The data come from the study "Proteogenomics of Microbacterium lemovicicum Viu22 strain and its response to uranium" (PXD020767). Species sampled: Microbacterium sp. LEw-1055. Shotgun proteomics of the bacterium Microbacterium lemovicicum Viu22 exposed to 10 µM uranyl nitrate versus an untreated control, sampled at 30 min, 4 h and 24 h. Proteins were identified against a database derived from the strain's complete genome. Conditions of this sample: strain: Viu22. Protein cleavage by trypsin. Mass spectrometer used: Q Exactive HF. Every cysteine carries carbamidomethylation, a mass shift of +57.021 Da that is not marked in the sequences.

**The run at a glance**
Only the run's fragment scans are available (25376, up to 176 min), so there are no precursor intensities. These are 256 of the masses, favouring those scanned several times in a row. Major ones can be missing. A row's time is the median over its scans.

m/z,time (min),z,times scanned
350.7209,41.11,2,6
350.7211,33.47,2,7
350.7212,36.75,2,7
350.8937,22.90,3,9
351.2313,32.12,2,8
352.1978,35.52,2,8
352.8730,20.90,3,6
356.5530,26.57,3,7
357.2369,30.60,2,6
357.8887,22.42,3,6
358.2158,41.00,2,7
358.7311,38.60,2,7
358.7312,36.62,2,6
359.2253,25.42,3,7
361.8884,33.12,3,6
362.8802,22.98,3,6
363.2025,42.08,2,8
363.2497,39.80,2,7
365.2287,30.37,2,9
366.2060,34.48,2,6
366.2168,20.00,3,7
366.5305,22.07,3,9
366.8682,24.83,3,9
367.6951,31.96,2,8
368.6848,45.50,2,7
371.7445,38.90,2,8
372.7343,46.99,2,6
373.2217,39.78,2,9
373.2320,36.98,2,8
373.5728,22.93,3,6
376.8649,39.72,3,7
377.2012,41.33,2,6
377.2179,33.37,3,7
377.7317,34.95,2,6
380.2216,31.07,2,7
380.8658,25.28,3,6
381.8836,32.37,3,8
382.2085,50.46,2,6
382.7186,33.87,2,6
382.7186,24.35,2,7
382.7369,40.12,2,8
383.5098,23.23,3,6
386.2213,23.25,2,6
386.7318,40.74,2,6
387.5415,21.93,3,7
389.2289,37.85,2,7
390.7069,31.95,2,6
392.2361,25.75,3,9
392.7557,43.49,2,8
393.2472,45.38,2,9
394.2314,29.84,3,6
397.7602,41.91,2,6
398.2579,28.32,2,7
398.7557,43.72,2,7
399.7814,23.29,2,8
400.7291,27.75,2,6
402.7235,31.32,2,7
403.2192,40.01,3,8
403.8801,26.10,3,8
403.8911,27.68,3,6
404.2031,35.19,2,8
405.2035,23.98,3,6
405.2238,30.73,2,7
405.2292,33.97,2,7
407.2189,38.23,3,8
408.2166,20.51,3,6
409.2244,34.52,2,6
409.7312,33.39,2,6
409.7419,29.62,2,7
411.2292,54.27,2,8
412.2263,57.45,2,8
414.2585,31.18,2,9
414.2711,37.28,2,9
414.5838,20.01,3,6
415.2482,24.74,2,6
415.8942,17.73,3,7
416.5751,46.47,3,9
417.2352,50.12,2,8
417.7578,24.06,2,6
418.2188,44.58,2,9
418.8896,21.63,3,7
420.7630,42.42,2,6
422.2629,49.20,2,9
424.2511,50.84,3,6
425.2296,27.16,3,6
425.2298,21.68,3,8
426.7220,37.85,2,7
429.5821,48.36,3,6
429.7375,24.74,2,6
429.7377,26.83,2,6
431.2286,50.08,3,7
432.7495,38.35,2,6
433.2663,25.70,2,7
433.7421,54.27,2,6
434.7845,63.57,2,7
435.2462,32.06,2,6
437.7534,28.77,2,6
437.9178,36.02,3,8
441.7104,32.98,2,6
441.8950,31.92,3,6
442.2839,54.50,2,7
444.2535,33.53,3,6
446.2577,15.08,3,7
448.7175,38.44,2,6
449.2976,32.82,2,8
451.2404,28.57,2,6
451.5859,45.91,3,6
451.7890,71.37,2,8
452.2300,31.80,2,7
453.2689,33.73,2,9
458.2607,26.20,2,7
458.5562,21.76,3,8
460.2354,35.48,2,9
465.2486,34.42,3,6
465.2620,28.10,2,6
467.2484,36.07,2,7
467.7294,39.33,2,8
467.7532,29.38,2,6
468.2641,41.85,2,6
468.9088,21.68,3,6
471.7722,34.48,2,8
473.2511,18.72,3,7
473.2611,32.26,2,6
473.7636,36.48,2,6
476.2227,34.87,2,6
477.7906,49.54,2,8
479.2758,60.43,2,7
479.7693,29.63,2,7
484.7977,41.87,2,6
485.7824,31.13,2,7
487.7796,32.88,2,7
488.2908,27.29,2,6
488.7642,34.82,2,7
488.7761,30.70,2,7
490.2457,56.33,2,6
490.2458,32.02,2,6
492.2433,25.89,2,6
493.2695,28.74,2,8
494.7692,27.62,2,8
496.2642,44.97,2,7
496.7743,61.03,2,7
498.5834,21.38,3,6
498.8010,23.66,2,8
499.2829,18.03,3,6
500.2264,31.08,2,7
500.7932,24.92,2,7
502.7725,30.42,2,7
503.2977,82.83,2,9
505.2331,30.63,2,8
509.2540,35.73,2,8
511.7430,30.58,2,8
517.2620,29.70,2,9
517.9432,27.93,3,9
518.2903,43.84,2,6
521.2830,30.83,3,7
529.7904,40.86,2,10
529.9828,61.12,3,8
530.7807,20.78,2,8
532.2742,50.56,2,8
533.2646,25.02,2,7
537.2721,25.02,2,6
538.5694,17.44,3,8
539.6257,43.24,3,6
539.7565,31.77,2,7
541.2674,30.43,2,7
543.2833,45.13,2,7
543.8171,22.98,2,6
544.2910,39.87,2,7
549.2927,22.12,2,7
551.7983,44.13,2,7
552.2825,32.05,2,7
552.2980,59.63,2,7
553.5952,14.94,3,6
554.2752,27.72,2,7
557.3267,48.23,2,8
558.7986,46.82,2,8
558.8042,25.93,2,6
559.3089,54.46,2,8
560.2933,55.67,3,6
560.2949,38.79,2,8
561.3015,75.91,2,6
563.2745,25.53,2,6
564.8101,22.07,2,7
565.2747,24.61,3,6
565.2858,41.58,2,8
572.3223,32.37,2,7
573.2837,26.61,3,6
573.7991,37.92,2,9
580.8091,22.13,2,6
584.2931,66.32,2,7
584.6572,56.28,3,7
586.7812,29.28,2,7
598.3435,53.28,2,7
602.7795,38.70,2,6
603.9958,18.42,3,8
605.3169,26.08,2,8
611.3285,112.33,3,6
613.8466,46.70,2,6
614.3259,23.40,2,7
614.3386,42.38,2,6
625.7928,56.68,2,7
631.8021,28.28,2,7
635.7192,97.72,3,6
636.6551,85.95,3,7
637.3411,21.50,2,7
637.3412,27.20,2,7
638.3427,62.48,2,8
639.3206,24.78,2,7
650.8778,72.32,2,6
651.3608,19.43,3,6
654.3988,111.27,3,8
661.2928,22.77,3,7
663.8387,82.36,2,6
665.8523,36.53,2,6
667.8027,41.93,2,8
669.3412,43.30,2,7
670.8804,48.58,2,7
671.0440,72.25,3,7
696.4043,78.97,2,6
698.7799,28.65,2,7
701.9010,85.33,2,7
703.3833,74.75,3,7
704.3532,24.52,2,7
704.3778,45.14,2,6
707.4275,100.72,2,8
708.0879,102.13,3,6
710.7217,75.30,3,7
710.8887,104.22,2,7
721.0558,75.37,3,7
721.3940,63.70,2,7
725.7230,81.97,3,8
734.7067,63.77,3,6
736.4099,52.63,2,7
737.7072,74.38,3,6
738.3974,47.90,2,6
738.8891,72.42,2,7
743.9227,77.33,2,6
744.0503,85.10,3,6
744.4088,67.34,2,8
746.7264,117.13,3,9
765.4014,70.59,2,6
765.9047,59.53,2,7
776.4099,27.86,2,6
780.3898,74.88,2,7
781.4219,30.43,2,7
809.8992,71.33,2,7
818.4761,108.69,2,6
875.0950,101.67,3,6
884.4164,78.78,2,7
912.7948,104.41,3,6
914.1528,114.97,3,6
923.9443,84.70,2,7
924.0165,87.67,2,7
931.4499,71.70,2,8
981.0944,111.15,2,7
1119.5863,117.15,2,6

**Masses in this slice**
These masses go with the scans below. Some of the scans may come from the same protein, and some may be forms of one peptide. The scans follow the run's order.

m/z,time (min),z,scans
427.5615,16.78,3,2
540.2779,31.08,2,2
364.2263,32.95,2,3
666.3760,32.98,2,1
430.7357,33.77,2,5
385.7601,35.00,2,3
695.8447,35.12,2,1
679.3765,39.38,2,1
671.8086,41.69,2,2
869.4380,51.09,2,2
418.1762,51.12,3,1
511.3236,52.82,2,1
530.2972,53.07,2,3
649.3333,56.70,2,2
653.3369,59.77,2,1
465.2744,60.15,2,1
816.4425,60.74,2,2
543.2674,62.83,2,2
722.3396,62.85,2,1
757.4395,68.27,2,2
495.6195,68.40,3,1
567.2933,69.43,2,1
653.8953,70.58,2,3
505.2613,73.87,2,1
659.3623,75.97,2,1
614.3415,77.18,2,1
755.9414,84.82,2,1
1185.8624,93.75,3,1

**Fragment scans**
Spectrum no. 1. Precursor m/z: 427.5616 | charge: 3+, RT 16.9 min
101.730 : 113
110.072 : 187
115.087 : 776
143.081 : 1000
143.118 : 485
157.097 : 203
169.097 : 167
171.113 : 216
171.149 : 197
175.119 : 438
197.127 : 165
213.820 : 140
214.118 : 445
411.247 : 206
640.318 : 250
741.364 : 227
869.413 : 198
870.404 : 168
ID: AAAVVGATGGDVHR
Confidence: very high, 99%
Fragment matches: 175.12 is y1 +R | 411.25 is y3 +VH | 640.32 is y6 +GGD | 741.36 is y7 +T | 869.41 is y9 +GA | 143.08 is b2 +AA | 214.12 is b3 +A | 115.09 is a2 | 143.12 is internal AV-CO | 157.10 is internal VG | 171.11 is internal AV | 110.07 is Imm-H

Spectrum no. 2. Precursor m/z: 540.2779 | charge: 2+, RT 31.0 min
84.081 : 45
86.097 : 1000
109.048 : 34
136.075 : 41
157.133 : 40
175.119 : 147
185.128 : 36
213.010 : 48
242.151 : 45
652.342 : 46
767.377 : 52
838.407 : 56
ID: GAIADQSVYR
Confidence: high, 90%
Fragment matches: 175.12 is y1 +R | 652.34 is y5 | 767.38 is y6 +D | 838.41 is y7 +A | 242.15 is b3 +GAI | 157.13 is internal AI-CO | 185.13 is internal AI | 86.10 is Imm-L/I | 136.08 is Imm-Y

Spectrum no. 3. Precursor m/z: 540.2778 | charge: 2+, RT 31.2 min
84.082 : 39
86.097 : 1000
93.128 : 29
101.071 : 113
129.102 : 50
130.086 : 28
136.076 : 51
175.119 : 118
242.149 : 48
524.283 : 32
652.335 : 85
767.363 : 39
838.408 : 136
The same precursor as scan 2 and at about the same time. Recurring here: scan 2's b3, y1, y5, y6 and y7.
ID: GAIADQSVYR
Confidence: very high, 99%
Fragment matches: 175.12 is y1 +R | 524.28 is y4 +SVY | 652.34 is y5 +Q | 767.36 is y6 +D | 838.41 is y7 +A | 242.15 is b3 +GAI | 101.07 is a2 | 86.10 is Imm-L/I | 136.08 is Imm-Y

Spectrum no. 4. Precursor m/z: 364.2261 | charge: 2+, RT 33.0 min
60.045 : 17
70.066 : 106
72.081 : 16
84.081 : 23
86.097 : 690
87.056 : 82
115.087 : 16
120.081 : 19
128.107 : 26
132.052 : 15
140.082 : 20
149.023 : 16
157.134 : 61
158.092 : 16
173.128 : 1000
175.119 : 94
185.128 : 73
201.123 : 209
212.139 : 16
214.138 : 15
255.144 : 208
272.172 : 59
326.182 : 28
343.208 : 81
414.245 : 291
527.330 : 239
ID: SLLAAPR
Confidence: very high, 98%
Source protein: SseB family protein (PWF71_04705, A0AAJ5VD23, Microbacterium maritypicum)
Fragment matches: 175.12 is y1 +R | 272.17 is y2 +P | 343.21 is y3 +A | 414.25 is y4 +A | 527.33 is y5 +L | 201.12 is b2 +SL | 158.09 is y1-NH3 | 255.14 is y2-NH3 | 326.18 is y3-NH3 | 60.05 is a1 | 173.13 is a2 | 157.13 is internal LA-CO | 185.13 is internal LA | 70.07 is Imm-P | 86.10 is Imm-L/I

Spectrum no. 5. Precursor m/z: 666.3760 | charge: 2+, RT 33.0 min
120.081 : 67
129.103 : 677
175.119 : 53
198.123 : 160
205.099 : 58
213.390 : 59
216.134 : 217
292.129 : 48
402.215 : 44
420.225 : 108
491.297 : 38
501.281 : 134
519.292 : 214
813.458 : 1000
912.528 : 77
ID: FGSKVPGVGTQVR
Confidence: high, 90%
Fragment matches: 175.12 is y1 +R | 813.46 is y8 | 912.53 is y9 +V | 205.10 is b2 +FG | 292.13 is b3 +S | 420.23 is b4 +K | 519.29 is b5 +V | 402.22 is b4-H2O | 501.28 is b5-H2O | 491.30 is a5 | 198.12 is internal SK-H2O | 216.13 is internal SK | 120.08 is Imm-F

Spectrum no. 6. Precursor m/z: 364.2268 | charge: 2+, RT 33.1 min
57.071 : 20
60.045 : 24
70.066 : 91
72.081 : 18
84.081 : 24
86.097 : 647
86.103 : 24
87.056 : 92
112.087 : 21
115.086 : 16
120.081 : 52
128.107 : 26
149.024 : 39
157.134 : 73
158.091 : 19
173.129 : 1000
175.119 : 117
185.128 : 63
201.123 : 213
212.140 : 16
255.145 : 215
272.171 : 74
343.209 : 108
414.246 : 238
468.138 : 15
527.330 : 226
The same precursor as scan 4 and at about the same time. Shared peaks include scan 4's b2, y1, y2, y3, y4 and y5.
ID: SLLAAPR
Confidence: high, 95%
Source protein: SseB family protein (PWF71_04705, A0AAJ5VD23, Microbacterium maritypicum)
Fragment matches: 175.12 is y1 +R | 272.17 is y2 +P | 343.21 is y3 +A | 414.25 is y4 +A | 527.33 is y5 +L | 201.12 is b2 +SL | 158.09 is y1-NH3 | 255.15 is y2-NH3 | 60.05 is a1 | 173.13 is a2 | 157.13 is internal LA-CO | 185.13 is internal LA | 70.07 is Imm-P | 86.10 is Imm-L/I | 112.09 is Imm-R-NH3

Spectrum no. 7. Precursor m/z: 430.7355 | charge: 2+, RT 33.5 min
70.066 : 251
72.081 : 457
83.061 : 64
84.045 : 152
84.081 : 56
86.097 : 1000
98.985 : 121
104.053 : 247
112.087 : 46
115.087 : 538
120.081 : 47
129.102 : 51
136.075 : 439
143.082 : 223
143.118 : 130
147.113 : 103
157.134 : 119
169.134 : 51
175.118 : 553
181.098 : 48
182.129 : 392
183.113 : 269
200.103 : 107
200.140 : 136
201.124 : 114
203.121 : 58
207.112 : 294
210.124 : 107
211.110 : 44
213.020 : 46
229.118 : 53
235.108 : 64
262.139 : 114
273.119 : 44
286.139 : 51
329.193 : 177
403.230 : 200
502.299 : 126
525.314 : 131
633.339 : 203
ID: QVMVIDR
Confidence: moderate, 80%
Alternative assignments: SFTPVPGR (very low, 15%)
Different peptides fit this precursor.
Source protein: ferredoxin--NADP(+) reductase (PWF71_13845, A0AAJ5SKX8, Microbacterium maritypicum), if the peptide is right
Fragment matches (first sequence): 175.12 is y1 +R | 403.23 is y3 +ID | 502.30 is y4 +V | 633.34 is y5 +M | 273.12 is y2-NH3 | 210.12 is b2-H2O | 211.11 is b2-NH3 | 200.14 is a2 | 201.12 is internal ID-CO | 229.12 is internal ID | 72.08 is Imm-V | 84.05 is Imm-Q-NH3 | 86.10 is Imm-L/I | 104.05 is Imm-M | 112.09 is Imm-R-NH3

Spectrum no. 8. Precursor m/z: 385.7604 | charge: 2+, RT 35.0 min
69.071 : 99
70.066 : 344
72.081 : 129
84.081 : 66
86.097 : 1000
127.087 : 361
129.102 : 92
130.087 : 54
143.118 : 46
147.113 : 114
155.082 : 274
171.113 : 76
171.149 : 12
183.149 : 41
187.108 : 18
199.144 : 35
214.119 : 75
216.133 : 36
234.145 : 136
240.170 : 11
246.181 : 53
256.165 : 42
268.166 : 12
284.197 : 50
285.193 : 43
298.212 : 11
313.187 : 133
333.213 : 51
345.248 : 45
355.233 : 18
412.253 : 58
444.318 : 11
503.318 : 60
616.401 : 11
ID: IGGVVVVK
Confidence: high, 90%
Alternative assignments: LGGVVVVK (very low, 10%)
The I/L forms fit the peaks equally well.
Source protein: Succinate--CoA ligase [ADP-forming] subunit beta (sucC, A0A2T7W0C1, Microbacterium testaceum)
Fragment matches (first sequence): 147.11 is y1 +K | 246.18 is y2 +V | 345.25 is y3 +V | 444.32 is y4 +V | 171.11 is b2 +IG | 129.10 is y1-H2O | 130.09 is y1-NH3 | 143.12 is a2 | 171.15 is internal VV-CO | 199.14 is internal VV | 214.12 is internal GGV | 256.17 is internal GVV | 298.21 is internal VVV | 313.19 is internal GGVV | 355.23 is internal GVVV | 72.08 is Imm-V | 84.08 is Imm-K-NH3 | 86.10 is Imm-L/I
Probably co-isolated: GPIGLVSK/2 at m/z 385.74, with 155.08 is b2 | 234.15 is y2 | 268.17 is b3 | 333.21 is y3 | 503.32 is y5 | 616.40 is y6

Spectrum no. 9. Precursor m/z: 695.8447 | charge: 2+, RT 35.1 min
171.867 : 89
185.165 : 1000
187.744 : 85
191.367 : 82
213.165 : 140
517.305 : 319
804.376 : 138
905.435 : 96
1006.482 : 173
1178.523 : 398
ID: IVGDTTGDDGTLAR
Confidence: high, 90%
Fragment matches: 517.31 is y5 | 804.38 is y8 +GDD | 905.44 is y9 +T | 1006.48 is y10 +T | 1178.52 is y12 +GD | 185.17 is a2

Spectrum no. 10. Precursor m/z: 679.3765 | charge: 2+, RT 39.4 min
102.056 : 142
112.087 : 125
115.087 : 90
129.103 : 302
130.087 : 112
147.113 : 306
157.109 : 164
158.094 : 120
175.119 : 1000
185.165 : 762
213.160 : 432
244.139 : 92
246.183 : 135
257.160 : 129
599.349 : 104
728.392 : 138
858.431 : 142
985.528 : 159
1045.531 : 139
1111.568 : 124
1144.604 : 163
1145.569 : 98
ID: RSELLEEQVVR
Confidence: high, 90%
Fragment matches: 175.12 is y1 +R | 244.14 is b2 +RS | 599.35 is b5 +ELL | 728.39 is b6 +E | 157.11 is y1-H2O | 158.09 is y1-NH3 | 257.16 is y2-NH3 | 102.06 is Imm-E | 112.09 is Imm-R-NH3

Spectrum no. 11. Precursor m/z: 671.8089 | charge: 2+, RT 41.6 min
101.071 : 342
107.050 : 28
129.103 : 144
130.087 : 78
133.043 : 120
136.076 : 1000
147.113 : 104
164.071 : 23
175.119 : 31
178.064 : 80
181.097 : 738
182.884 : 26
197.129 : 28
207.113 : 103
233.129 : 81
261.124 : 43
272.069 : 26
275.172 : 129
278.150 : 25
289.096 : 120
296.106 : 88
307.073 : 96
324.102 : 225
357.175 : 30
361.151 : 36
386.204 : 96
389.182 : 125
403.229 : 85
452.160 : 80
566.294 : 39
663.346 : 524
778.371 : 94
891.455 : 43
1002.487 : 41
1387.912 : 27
ID: YCQLDPYQGAK
Confidence: very high, 99%
Fragment matches: 147.11 is y1 +K | 275.17 is y3 +GA | 403.23 is y4 +Q | 566.29 is y5 +Y | 663.35 is y6 +P | 778.37 is y7 +D | 891.46 is y8 +L | 324.10 is b2 +YC | 452.16 is b3 +Q | 129.10 is y1-H2O | 130.09 is y1-NH3 | 386.20 is y4-NH3 | 1002.49 is y9-NH3 | 296.11 is a2 | 233.13 is internal PY-CO | 261.12 is internal PY | 289.10 is internal CQ | 357.18 is internal QLD | 389.18 is internal PYQ | 101.07 is Imm-Q | 133.04 is Imm-C(cam) | 136.08 is Imm-Y

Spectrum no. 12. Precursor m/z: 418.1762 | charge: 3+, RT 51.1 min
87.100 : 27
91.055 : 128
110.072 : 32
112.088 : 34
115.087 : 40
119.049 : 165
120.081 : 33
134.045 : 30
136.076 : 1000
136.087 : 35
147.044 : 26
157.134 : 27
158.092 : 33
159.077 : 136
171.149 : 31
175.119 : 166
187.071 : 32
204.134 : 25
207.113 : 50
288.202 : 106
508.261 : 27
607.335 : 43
ID: unidentified

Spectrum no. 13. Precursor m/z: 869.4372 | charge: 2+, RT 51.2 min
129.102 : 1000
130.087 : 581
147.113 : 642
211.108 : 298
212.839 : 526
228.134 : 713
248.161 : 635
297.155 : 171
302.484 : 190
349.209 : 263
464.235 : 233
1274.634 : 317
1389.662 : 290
ID: VQSIADREIFDDTTK
Confidence: high, 90%
Source protein: Succinate dehydrogenase iron-sulfur subunit (NMQ05_06185, A0ACD4B9V7, Microbacterium maritypicum)
Fragment matches: 147.11 is y1 +K | 248.16 is y2 +T | 349.21 is y3 +T | 464.24 is y4 +D | 228.13 is b2 +VQ | 1274.63 is b11 | 1389.66 is b12 +D | 129.10 is y1-H2O | 130.09 is y1-NH3 | 211.11 is b2-NH3 | 297.16 is b3-H2O

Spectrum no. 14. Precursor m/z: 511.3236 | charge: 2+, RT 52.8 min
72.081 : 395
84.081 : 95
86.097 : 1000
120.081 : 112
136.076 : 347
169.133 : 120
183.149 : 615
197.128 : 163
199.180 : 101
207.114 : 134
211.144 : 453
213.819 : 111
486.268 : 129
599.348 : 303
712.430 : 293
ID: VPIIIGGAGPK
Confidence: high, 90%
Fragment matches: 486.27 is y6 | 599.35 is y7 +I | 712.43 is y8 +I | 197.13 is b2 +VP | 169.13 is a2 | 183.15 is internal PI-CO | 211.14 is internal PI | 72.08 is Imm-V | 84.08 is Imm-K-NH3 | 86.10 is Imm-L/I

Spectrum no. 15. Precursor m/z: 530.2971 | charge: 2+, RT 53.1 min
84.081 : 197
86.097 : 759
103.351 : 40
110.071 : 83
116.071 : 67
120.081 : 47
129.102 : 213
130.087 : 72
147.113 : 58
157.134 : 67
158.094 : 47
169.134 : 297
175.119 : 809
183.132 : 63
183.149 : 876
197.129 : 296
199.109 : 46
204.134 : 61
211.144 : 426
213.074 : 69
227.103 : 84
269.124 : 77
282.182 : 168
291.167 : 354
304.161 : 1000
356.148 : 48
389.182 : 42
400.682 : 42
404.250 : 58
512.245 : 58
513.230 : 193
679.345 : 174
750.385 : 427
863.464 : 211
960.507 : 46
ID: VPLASGMLSGK
Confidence: very high, 99%
Fragment matches: 147.11 is y1 +K | 204.13 is y2 +G | 291.17 is y3 +S | 404.25 is y4 +L | 679.35 is y7 +SGM | 750.39 is y8 +A | 863.46 is y9 +L | 197.13 is b2 +VP | 129.10 is y1-H2O | 130.09 is y1-NH3 | 169.13 is a2 | 282.18 is internal PLA | 84.08 is Imm-K-NH3 | 86.10 is Imm-L/I

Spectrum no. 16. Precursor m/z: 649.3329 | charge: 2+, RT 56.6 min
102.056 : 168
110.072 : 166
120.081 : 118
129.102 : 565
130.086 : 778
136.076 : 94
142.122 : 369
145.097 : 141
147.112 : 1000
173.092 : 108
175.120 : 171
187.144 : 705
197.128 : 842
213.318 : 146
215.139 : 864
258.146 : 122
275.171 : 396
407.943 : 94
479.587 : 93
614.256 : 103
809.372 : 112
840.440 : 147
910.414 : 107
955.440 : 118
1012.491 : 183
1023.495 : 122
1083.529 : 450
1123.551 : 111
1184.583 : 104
ID: ITAGDLTLTDGAK + a sodium ion in place of a proton (+21.982 Da) (site open)
Confidence: high, 90%
Fragment matches: 147.11 is y1 +K | 275.17 is y3 +GA | 840.44 is y8 | 1012.49 is y10 +GD | 1083.53 is y11 +A | 1184.58 is y12 +T | 215.14 is b2 +IT | 1023.50 is b10 | 129.10 is y1-H2O | 130.09 is y1-NH3 | 258.15 is y3-NH3 | 197.13 is b2-H2O | 187.14 is a2 | 145.10 is internal TA-CO | 173.09 is internal TA

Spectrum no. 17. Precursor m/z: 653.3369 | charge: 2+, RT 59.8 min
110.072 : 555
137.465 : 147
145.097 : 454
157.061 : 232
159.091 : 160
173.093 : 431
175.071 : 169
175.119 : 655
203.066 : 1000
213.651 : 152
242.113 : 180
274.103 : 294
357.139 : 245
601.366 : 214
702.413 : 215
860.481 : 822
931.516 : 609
ID: SDATASATALLER
Confidence: very high, 99%
Fragment matches: 175.12 is y1 +R | 601.37 is y5 | 702.41 is y6 +T | 860.48 is y8 +SA | 931.52 is y9 +A | 203.07 is b2 +SD | 274.10 is b3 +A | 357.14 is b4-H2O | 175.07 is a2 | 145.10 is internal AT-CO | 173.09 is internal AT

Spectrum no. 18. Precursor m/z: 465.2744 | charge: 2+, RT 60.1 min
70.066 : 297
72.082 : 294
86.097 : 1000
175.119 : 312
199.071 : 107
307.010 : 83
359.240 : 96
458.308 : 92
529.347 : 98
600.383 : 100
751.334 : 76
ID: ESLAAVLAR
Confidence: very high, 99%
Fragment matches: 175.12 is y1 +R | 359.24 is y3 +LA | 458.31 is y4 +V | 529.35 is y5 +A | 600.38 is y6 +A | 199.07 is b2-H2O | 72.08 is Imm-V | 86.10 is Imm-L/I

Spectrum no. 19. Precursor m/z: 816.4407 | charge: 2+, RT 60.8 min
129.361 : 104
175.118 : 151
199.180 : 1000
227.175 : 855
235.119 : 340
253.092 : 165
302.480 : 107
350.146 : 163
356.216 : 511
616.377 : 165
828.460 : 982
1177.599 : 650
ID: LIEVPHDPDTNIIR
Confidence: high, 90%
Fragment matches: 175.12 is y1 +R | 616.38 is y5 | 828.46 is y7 +PD | 1177.60 is y10 +PHD | 227.18 is b2 +LI | 356.22 is b3 +E | 199.18 is a2 | 235.12 is internal PH | 253.09 is internal HD | 350.15 is internal PHD

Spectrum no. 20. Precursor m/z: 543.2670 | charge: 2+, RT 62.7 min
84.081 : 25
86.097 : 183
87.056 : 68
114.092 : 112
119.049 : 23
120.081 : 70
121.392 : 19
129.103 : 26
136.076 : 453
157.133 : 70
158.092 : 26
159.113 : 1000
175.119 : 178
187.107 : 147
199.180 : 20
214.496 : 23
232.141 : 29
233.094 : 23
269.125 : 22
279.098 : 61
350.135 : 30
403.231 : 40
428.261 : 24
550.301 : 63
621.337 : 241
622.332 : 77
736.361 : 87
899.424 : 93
ID: SVYDAFVER
Confidence: very high, 99%
Fragment matches: 175.12 is y1 +R | 403.23 is y3 +VE | 550.30 is y4 +F | 621.34 is y5 +A | 736.36 is y6 +D | 899.42 is y7 +Y | 187.11 is b2 +SV | 158.09 is y1-NH3 | 159.11 is a2 | 279.10 is internal YD | 350.14 is internal YDA | 120.08 is Imm-F | 136.08 is Imm-Y

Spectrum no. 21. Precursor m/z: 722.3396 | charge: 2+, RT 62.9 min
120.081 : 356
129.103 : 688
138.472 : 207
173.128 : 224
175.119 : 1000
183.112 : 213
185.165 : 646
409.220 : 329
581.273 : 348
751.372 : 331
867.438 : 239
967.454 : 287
ID: ISEFTDAVGDAYR
Confidence: high, 90%
Fragment matches: 175.12 is y1 +R | 409.22 is y3 +AY | 581.27 is y5 +GD | 751.37 is y7 +AV | 967.45 is y9 +TD | 183.11 is b2-H2O | 173.13 is a2 | 120.08 is Imm-F

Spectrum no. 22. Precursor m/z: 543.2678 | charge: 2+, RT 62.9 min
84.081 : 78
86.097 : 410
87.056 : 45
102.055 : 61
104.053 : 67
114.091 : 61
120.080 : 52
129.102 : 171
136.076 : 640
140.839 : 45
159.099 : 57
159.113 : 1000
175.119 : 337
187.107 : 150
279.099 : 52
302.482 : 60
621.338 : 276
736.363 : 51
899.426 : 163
The same precursor as scan 20 and at about the same time. The peaks in common include scan 20's b2, y1, y5, y6 and y7.
ID: SVYDAFVER
Confidence: very high, 99%
Fragment matches: 175.12 is y1 +R | 621.34 is y5 | 736.36 is y6 +D | 899.43 is y7 +Y | 187.11 is b2 +SV | 159.11 is a2 | 279.10 is internal YD | 102.06 is Imm-E | 120.08 is Imm-F | 136.08 is Imm-Y

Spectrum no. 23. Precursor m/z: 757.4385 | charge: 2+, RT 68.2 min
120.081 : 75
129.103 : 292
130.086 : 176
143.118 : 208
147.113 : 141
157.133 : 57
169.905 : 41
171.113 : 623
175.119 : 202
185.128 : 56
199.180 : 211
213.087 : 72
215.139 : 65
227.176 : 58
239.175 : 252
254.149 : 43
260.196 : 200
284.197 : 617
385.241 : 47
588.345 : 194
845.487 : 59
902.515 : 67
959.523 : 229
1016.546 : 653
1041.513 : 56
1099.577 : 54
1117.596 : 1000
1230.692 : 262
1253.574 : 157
ID: VAIITGGGSGIGLATAR
Confidence: very high, 99%
Fragment matches: 175.12 is y1 +R | 588.35 is y6 | 845.49 is y9 +SGI | 902.52 is y10 +G | 959.52 is y11 +G | 1016.55 is y12 +G | 1117.60 is y13 +T | 1230.69 is y14 +I | 171.11 is b2 +VA | 284.20 is b3 +I | 1099.58 is y13-H2O | 143.12 is a2 | 157.13 is internal AI-CO | 185.13 is internal AI | 199.18 is internal II-CO | 215.14 is internal IT | 227.18 is internal II | 385.24 is internal IITG

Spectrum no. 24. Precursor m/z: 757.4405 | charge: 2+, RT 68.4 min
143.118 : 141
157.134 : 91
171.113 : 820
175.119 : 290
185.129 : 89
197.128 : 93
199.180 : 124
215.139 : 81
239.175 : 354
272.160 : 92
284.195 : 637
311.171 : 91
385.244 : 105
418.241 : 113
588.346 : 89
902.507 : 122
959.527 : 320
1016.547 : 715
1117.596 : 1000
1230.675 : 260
The same precursor as scan 23 and at about the same time. Recurring here: that scan's b3, y1, y6, y10, y11, y12, y13 and y14.
ID: VAIITGGGSGIGLATAR
Confidence: very high, 99%
Fragment matches: 175.12 is y1 +R | 418.24 is y4 +ATA | 588.35 is y6 +GL | 902.51 is y10 | 959.53 is y11 +G | 1016.55 is y12 +G | 1117.60 is y13 +T | 1230.68 is y14 +I | 171.11 is b2 +VA | 284.20 is b3 +I | 143.12 is a2 | 157.13 is internal AI-CO | 185.13 is internal AI | 197.13 is internal IT-H2O | 215.14 is internal IT | 272.16 is internal ITG | 385.24 is internal IITG

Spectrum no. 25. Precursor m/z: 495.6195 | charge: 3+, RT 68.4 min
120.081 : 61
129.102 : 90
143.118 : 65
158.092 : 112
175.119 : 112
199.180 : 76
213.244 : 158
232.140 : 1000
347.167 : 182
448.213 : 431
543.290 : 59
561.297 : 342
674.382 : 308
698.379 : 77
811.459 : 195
ID: GAGLGKDVLLLTDGR
Confidence: very high, 99%
Source protein: Dihydroxy-acid dehydratase (ilvD, A0A147F790, Microbacterium testaceum)
Fragment matches: 175.12 is y1 +R | 232.14 is y2 +G | 347.17 is y3 +D | 448.21 is y4 +T | 561.30 is y5 +L | 674.38 is y6 +L | 698.38 is b8 | 811.46 is b9 +L | 543.29 is y5-H2O | 158.09 is a3

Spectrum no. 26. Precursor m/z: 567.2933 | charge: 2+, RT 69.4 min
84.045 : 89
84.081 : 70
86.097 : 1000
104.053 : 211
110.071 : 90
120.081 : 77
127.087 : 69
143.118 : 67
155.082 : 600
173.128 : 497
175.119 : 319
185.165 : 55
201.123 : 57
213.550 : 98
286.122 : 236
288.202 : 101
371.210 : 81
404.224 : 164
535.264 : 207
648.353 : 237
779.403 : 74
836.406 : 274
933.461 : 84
ID: SIPGMLMASAR
Confidence: very high, 99%
Source protein: Dihydroxy-acid dehydratase (ilvD, A0A147F790, Microbacterium testaceum)
Fragment matches: 175.12 is y1 +R | 404.22 is y4 +ASA | 535.26 is y5 +M | 648.35 is y6 +L | 836.41 is y8 +GM | 933.46 is y9 +P | 201.12 is b2 +SI | 173.13 is a2 | 127.09 is internal PG-CO | 155.08 is internal PG | 286.12 is internal PGM | 86.10 is Imm-L/I | 104.05 is Imm-M

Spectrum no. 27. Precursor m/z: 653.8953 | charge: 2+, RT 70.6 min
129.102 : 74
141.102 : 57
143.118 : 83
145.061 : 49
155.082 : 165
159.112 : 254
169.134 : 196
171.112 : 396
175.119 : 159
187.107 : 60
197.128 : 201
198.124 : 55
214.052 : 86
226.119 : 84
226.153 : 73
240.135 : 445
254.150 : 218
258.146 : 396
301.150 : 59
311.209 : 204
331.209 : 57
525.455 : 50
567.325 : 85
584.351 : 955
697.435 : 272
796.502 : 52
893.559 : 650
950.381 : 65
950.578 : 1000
ID: IGSVGPVLPGVGVR
Confidence: very high, 99%
Fragment matches: 175.12 is y1 +R | 331.21 is y3 +GV | 584.35 is y6 +PGV | 697.44 is y7 +L | 796.50 is y8 +V | 893.56 is y9 +P | 950.58 is y10 +G | 171.11 is b2 +IG | 258.15 is b3 +S | 567.33 is y6-NH3 | 240.14 is b3-H2O | 143.12 is a2 | 145.06 is internal GS | 155.08 is internal GP | 159.11 is internal SV-CO | 169.13 is internal PV-CO | 187.11 is internal SV | 197.13 is internal PV | 254.15 is internal VGP | 301.15 is internal GSVG

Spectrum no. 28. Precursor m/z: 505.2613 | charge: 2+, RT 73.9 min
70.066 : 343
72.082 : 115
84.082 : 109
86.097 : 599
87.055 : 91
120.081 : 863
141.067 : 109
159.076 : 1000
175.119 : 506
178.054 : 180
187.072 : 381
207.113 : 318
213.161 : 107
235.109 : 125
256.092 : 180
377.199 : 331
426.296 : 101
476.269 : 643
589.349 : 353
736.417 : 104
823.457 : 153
ID: DASFLVMAR
Confidence: very high, 99%
Fragment matches: 175.12 is y1 +R | 377.20 is y3 +MA | 476.27 is y4 +V | 589.35 is y5 +L | 736.42 is y6 +F | 823.46 is y7 +S | 187.07 is b2 +DA | 256.09 is b3-H2O | 159.08 is a2 | 207.11 is internal SF-CO | 213.16 is internal LV | 235.11 is internal SF | 72.08 is Imm-V | 86.10 is Imm-L/I | 120.08 is Imm-F

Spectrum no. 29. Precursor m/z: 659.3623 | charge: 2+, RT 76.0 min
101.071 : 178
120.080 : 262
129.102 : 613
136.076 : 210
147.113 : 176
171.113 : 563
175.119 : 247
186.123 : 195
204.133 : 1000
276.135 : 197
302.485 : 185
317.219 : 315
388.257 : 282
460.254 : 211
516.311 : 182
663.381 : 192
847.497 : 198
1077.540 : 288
ID: LGGDQALFQAIGK
Confidence: very high, 99%
Fragment matches: 147.11 is y1 +K | 204.13 is y2 +G | 317.22 is y3 +I | 388.26 is y4 +A | 516.31 is y5 +Q | 663.38 is y6 +F | 847.50 is y8 +AL | 171.11 is b2 +LG | 129.10 is y1-H2O | 186.12 is y2-H2O | 276.14 is internal FQ | 460.25 is internal QALF | 101.07 is Imm-Q | 120.08 is Imm-F

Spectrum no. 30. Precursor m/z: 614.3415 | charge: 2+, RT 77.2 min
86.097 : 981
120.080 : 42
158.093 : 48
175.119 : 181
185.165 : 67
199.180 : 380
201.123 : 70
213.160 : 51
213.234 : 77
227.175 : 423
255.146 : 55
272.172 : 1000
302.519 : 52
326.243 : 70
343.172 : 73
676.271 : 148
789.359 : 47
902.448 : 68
ID: LLVLLCEDPR
Confidence: very high, 99%
Fragment matches: 175.12 is y1 +R | 272.17 is y2 +P | 676.27 is y5 +CED | 789.36 is y6 +L | 902.45 is y7 +L | 227.18 is b2 +LL | 326.24 is b3 +V | 158.09 is y1-NH3 | 255.15 is y2-NH3 | 199.18 is a2 | 185.17 is internal LV-CO | 213.16 is internal LV | 86.10 is Imm-L/I

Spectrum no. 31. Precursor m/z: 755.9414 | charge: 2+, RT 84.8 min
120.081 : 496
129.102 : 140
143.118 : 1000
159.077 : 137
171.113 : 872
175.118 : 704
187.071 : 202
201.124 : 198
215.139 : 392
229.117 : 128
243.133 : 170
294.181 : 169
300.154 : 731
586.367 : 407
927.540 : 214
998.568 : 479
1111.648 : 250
ID: GIEVLANQVALQVR as its M+1 isotope
Confidence: very high, 99%
Fragment matches: 175.12 is y1 +R | 586.37 is y5 | 927.54 is y8 +NQV | 998.57 is y9 +A | 1111.65 is y10 +L | 171.11 is b2 +GI | 300.15 is b3 +E | 143.12 is a2 | 201.12 is internal EV-CO | 215.14 is internal IE-CO | 229.12 is internal EV | 243.13 is internal IE

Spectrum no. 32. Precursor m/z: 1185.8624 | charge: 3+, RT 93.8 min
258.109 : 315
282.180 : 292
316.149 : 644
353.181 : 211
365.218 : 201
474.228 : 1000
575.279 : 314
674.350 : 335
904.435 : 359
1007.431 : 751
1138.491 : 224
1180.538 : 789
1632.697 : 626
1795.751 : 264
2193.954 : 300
ID: TVDTCAGEFPALTPYHYSSYDFETEVTPSDR
Confidence: high, 90%
Fragment matches: 474.23 is y4 | 575.28 is y5 +T | 674.35 is y6 +V | 904.44 is y8 +TE | 1180.54 is y10 +FE | 1632.70 is y14 | 1795.75 is y15 +Y | 316.15 is b3 +TVD | 1138.49 is y19-H2O 2+ | 258.11 is internal AGE | 282.18 is internal PAL

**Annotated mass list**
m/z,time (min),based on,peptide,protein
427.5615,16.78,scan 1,AAAVVGATGGDVHR,-
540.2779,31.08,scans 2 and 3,GAIADQSVYR,-
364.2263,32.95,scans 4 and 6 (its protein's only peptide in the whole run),SLLAAPR,SseB family protein (A0AAJ5VD23) (rests on one peptide)
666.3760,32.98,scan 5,FGSKVPGVGTQVR,-
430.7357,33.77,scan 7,QVMVIDR (uncertain),"ferredoxin--NADP(+) reductase (A0AAJ5SKX8), if the peptide is right"
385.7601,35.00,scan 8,IGGVVVVK,sucC
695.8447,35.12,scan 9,IVGDTTGDDGTLAR,-
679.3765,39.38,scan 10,RSELLEEQVVR,-
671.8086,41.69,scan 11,YCQLDPYQGAK,-
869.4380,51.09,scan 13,VQSIADREIFDDTTK,Succinate dehydrogenase iron-sulfur subunit (A0ACD4B9V7)
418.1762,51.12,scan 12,unassigned,-
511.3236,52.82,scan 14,VPIIIGGAGPK,-
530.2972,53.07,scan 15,VPLASGMLSGK,-
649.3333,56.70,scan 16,"ITAGDLTLTDGAK, carrying a sodium ion in place of a proton (+21.982 Da) at an undetermined site",-
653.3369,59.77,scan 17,SDATASATALLER,-
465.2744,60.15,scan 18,ESLAAVLAR,-
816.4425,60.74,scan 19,LIEVPHDPDTNIIR,-
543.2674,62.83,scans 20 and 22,SVYDAFVER,-
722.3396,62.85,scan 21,ISEFTDAVGDAYR,-
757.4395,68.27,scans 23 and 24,VAIITGGGSGIGLATAR,-
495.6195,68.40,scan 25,GAGLGKDVLLLTDGR,ilvD
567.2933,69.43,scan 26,SIPGMLMASAR,ilvD
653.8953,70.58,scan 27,IGSVGPVLPGVGVR,-
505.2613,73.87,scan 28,DASFLVMAR,-
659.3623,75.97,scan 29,LGGDQALFQAIGK,-
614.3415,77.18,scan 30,LLVLLCEDPR,-
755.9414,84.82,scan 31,GIEVLANQVALQVR as its M+1 isotope,-
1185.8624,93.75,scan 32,TVDTCAGEFPALTPYHYSSYDFETEVTPSDR,-

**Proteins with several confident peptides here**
- Scans 25 and 26: 2 peptides of Dihydroxy-acid dehydratase (ilvD, A0A147F790, Microbacterium testaceum). These scans cover residues 137-147 and 472-486 of its 572 residues.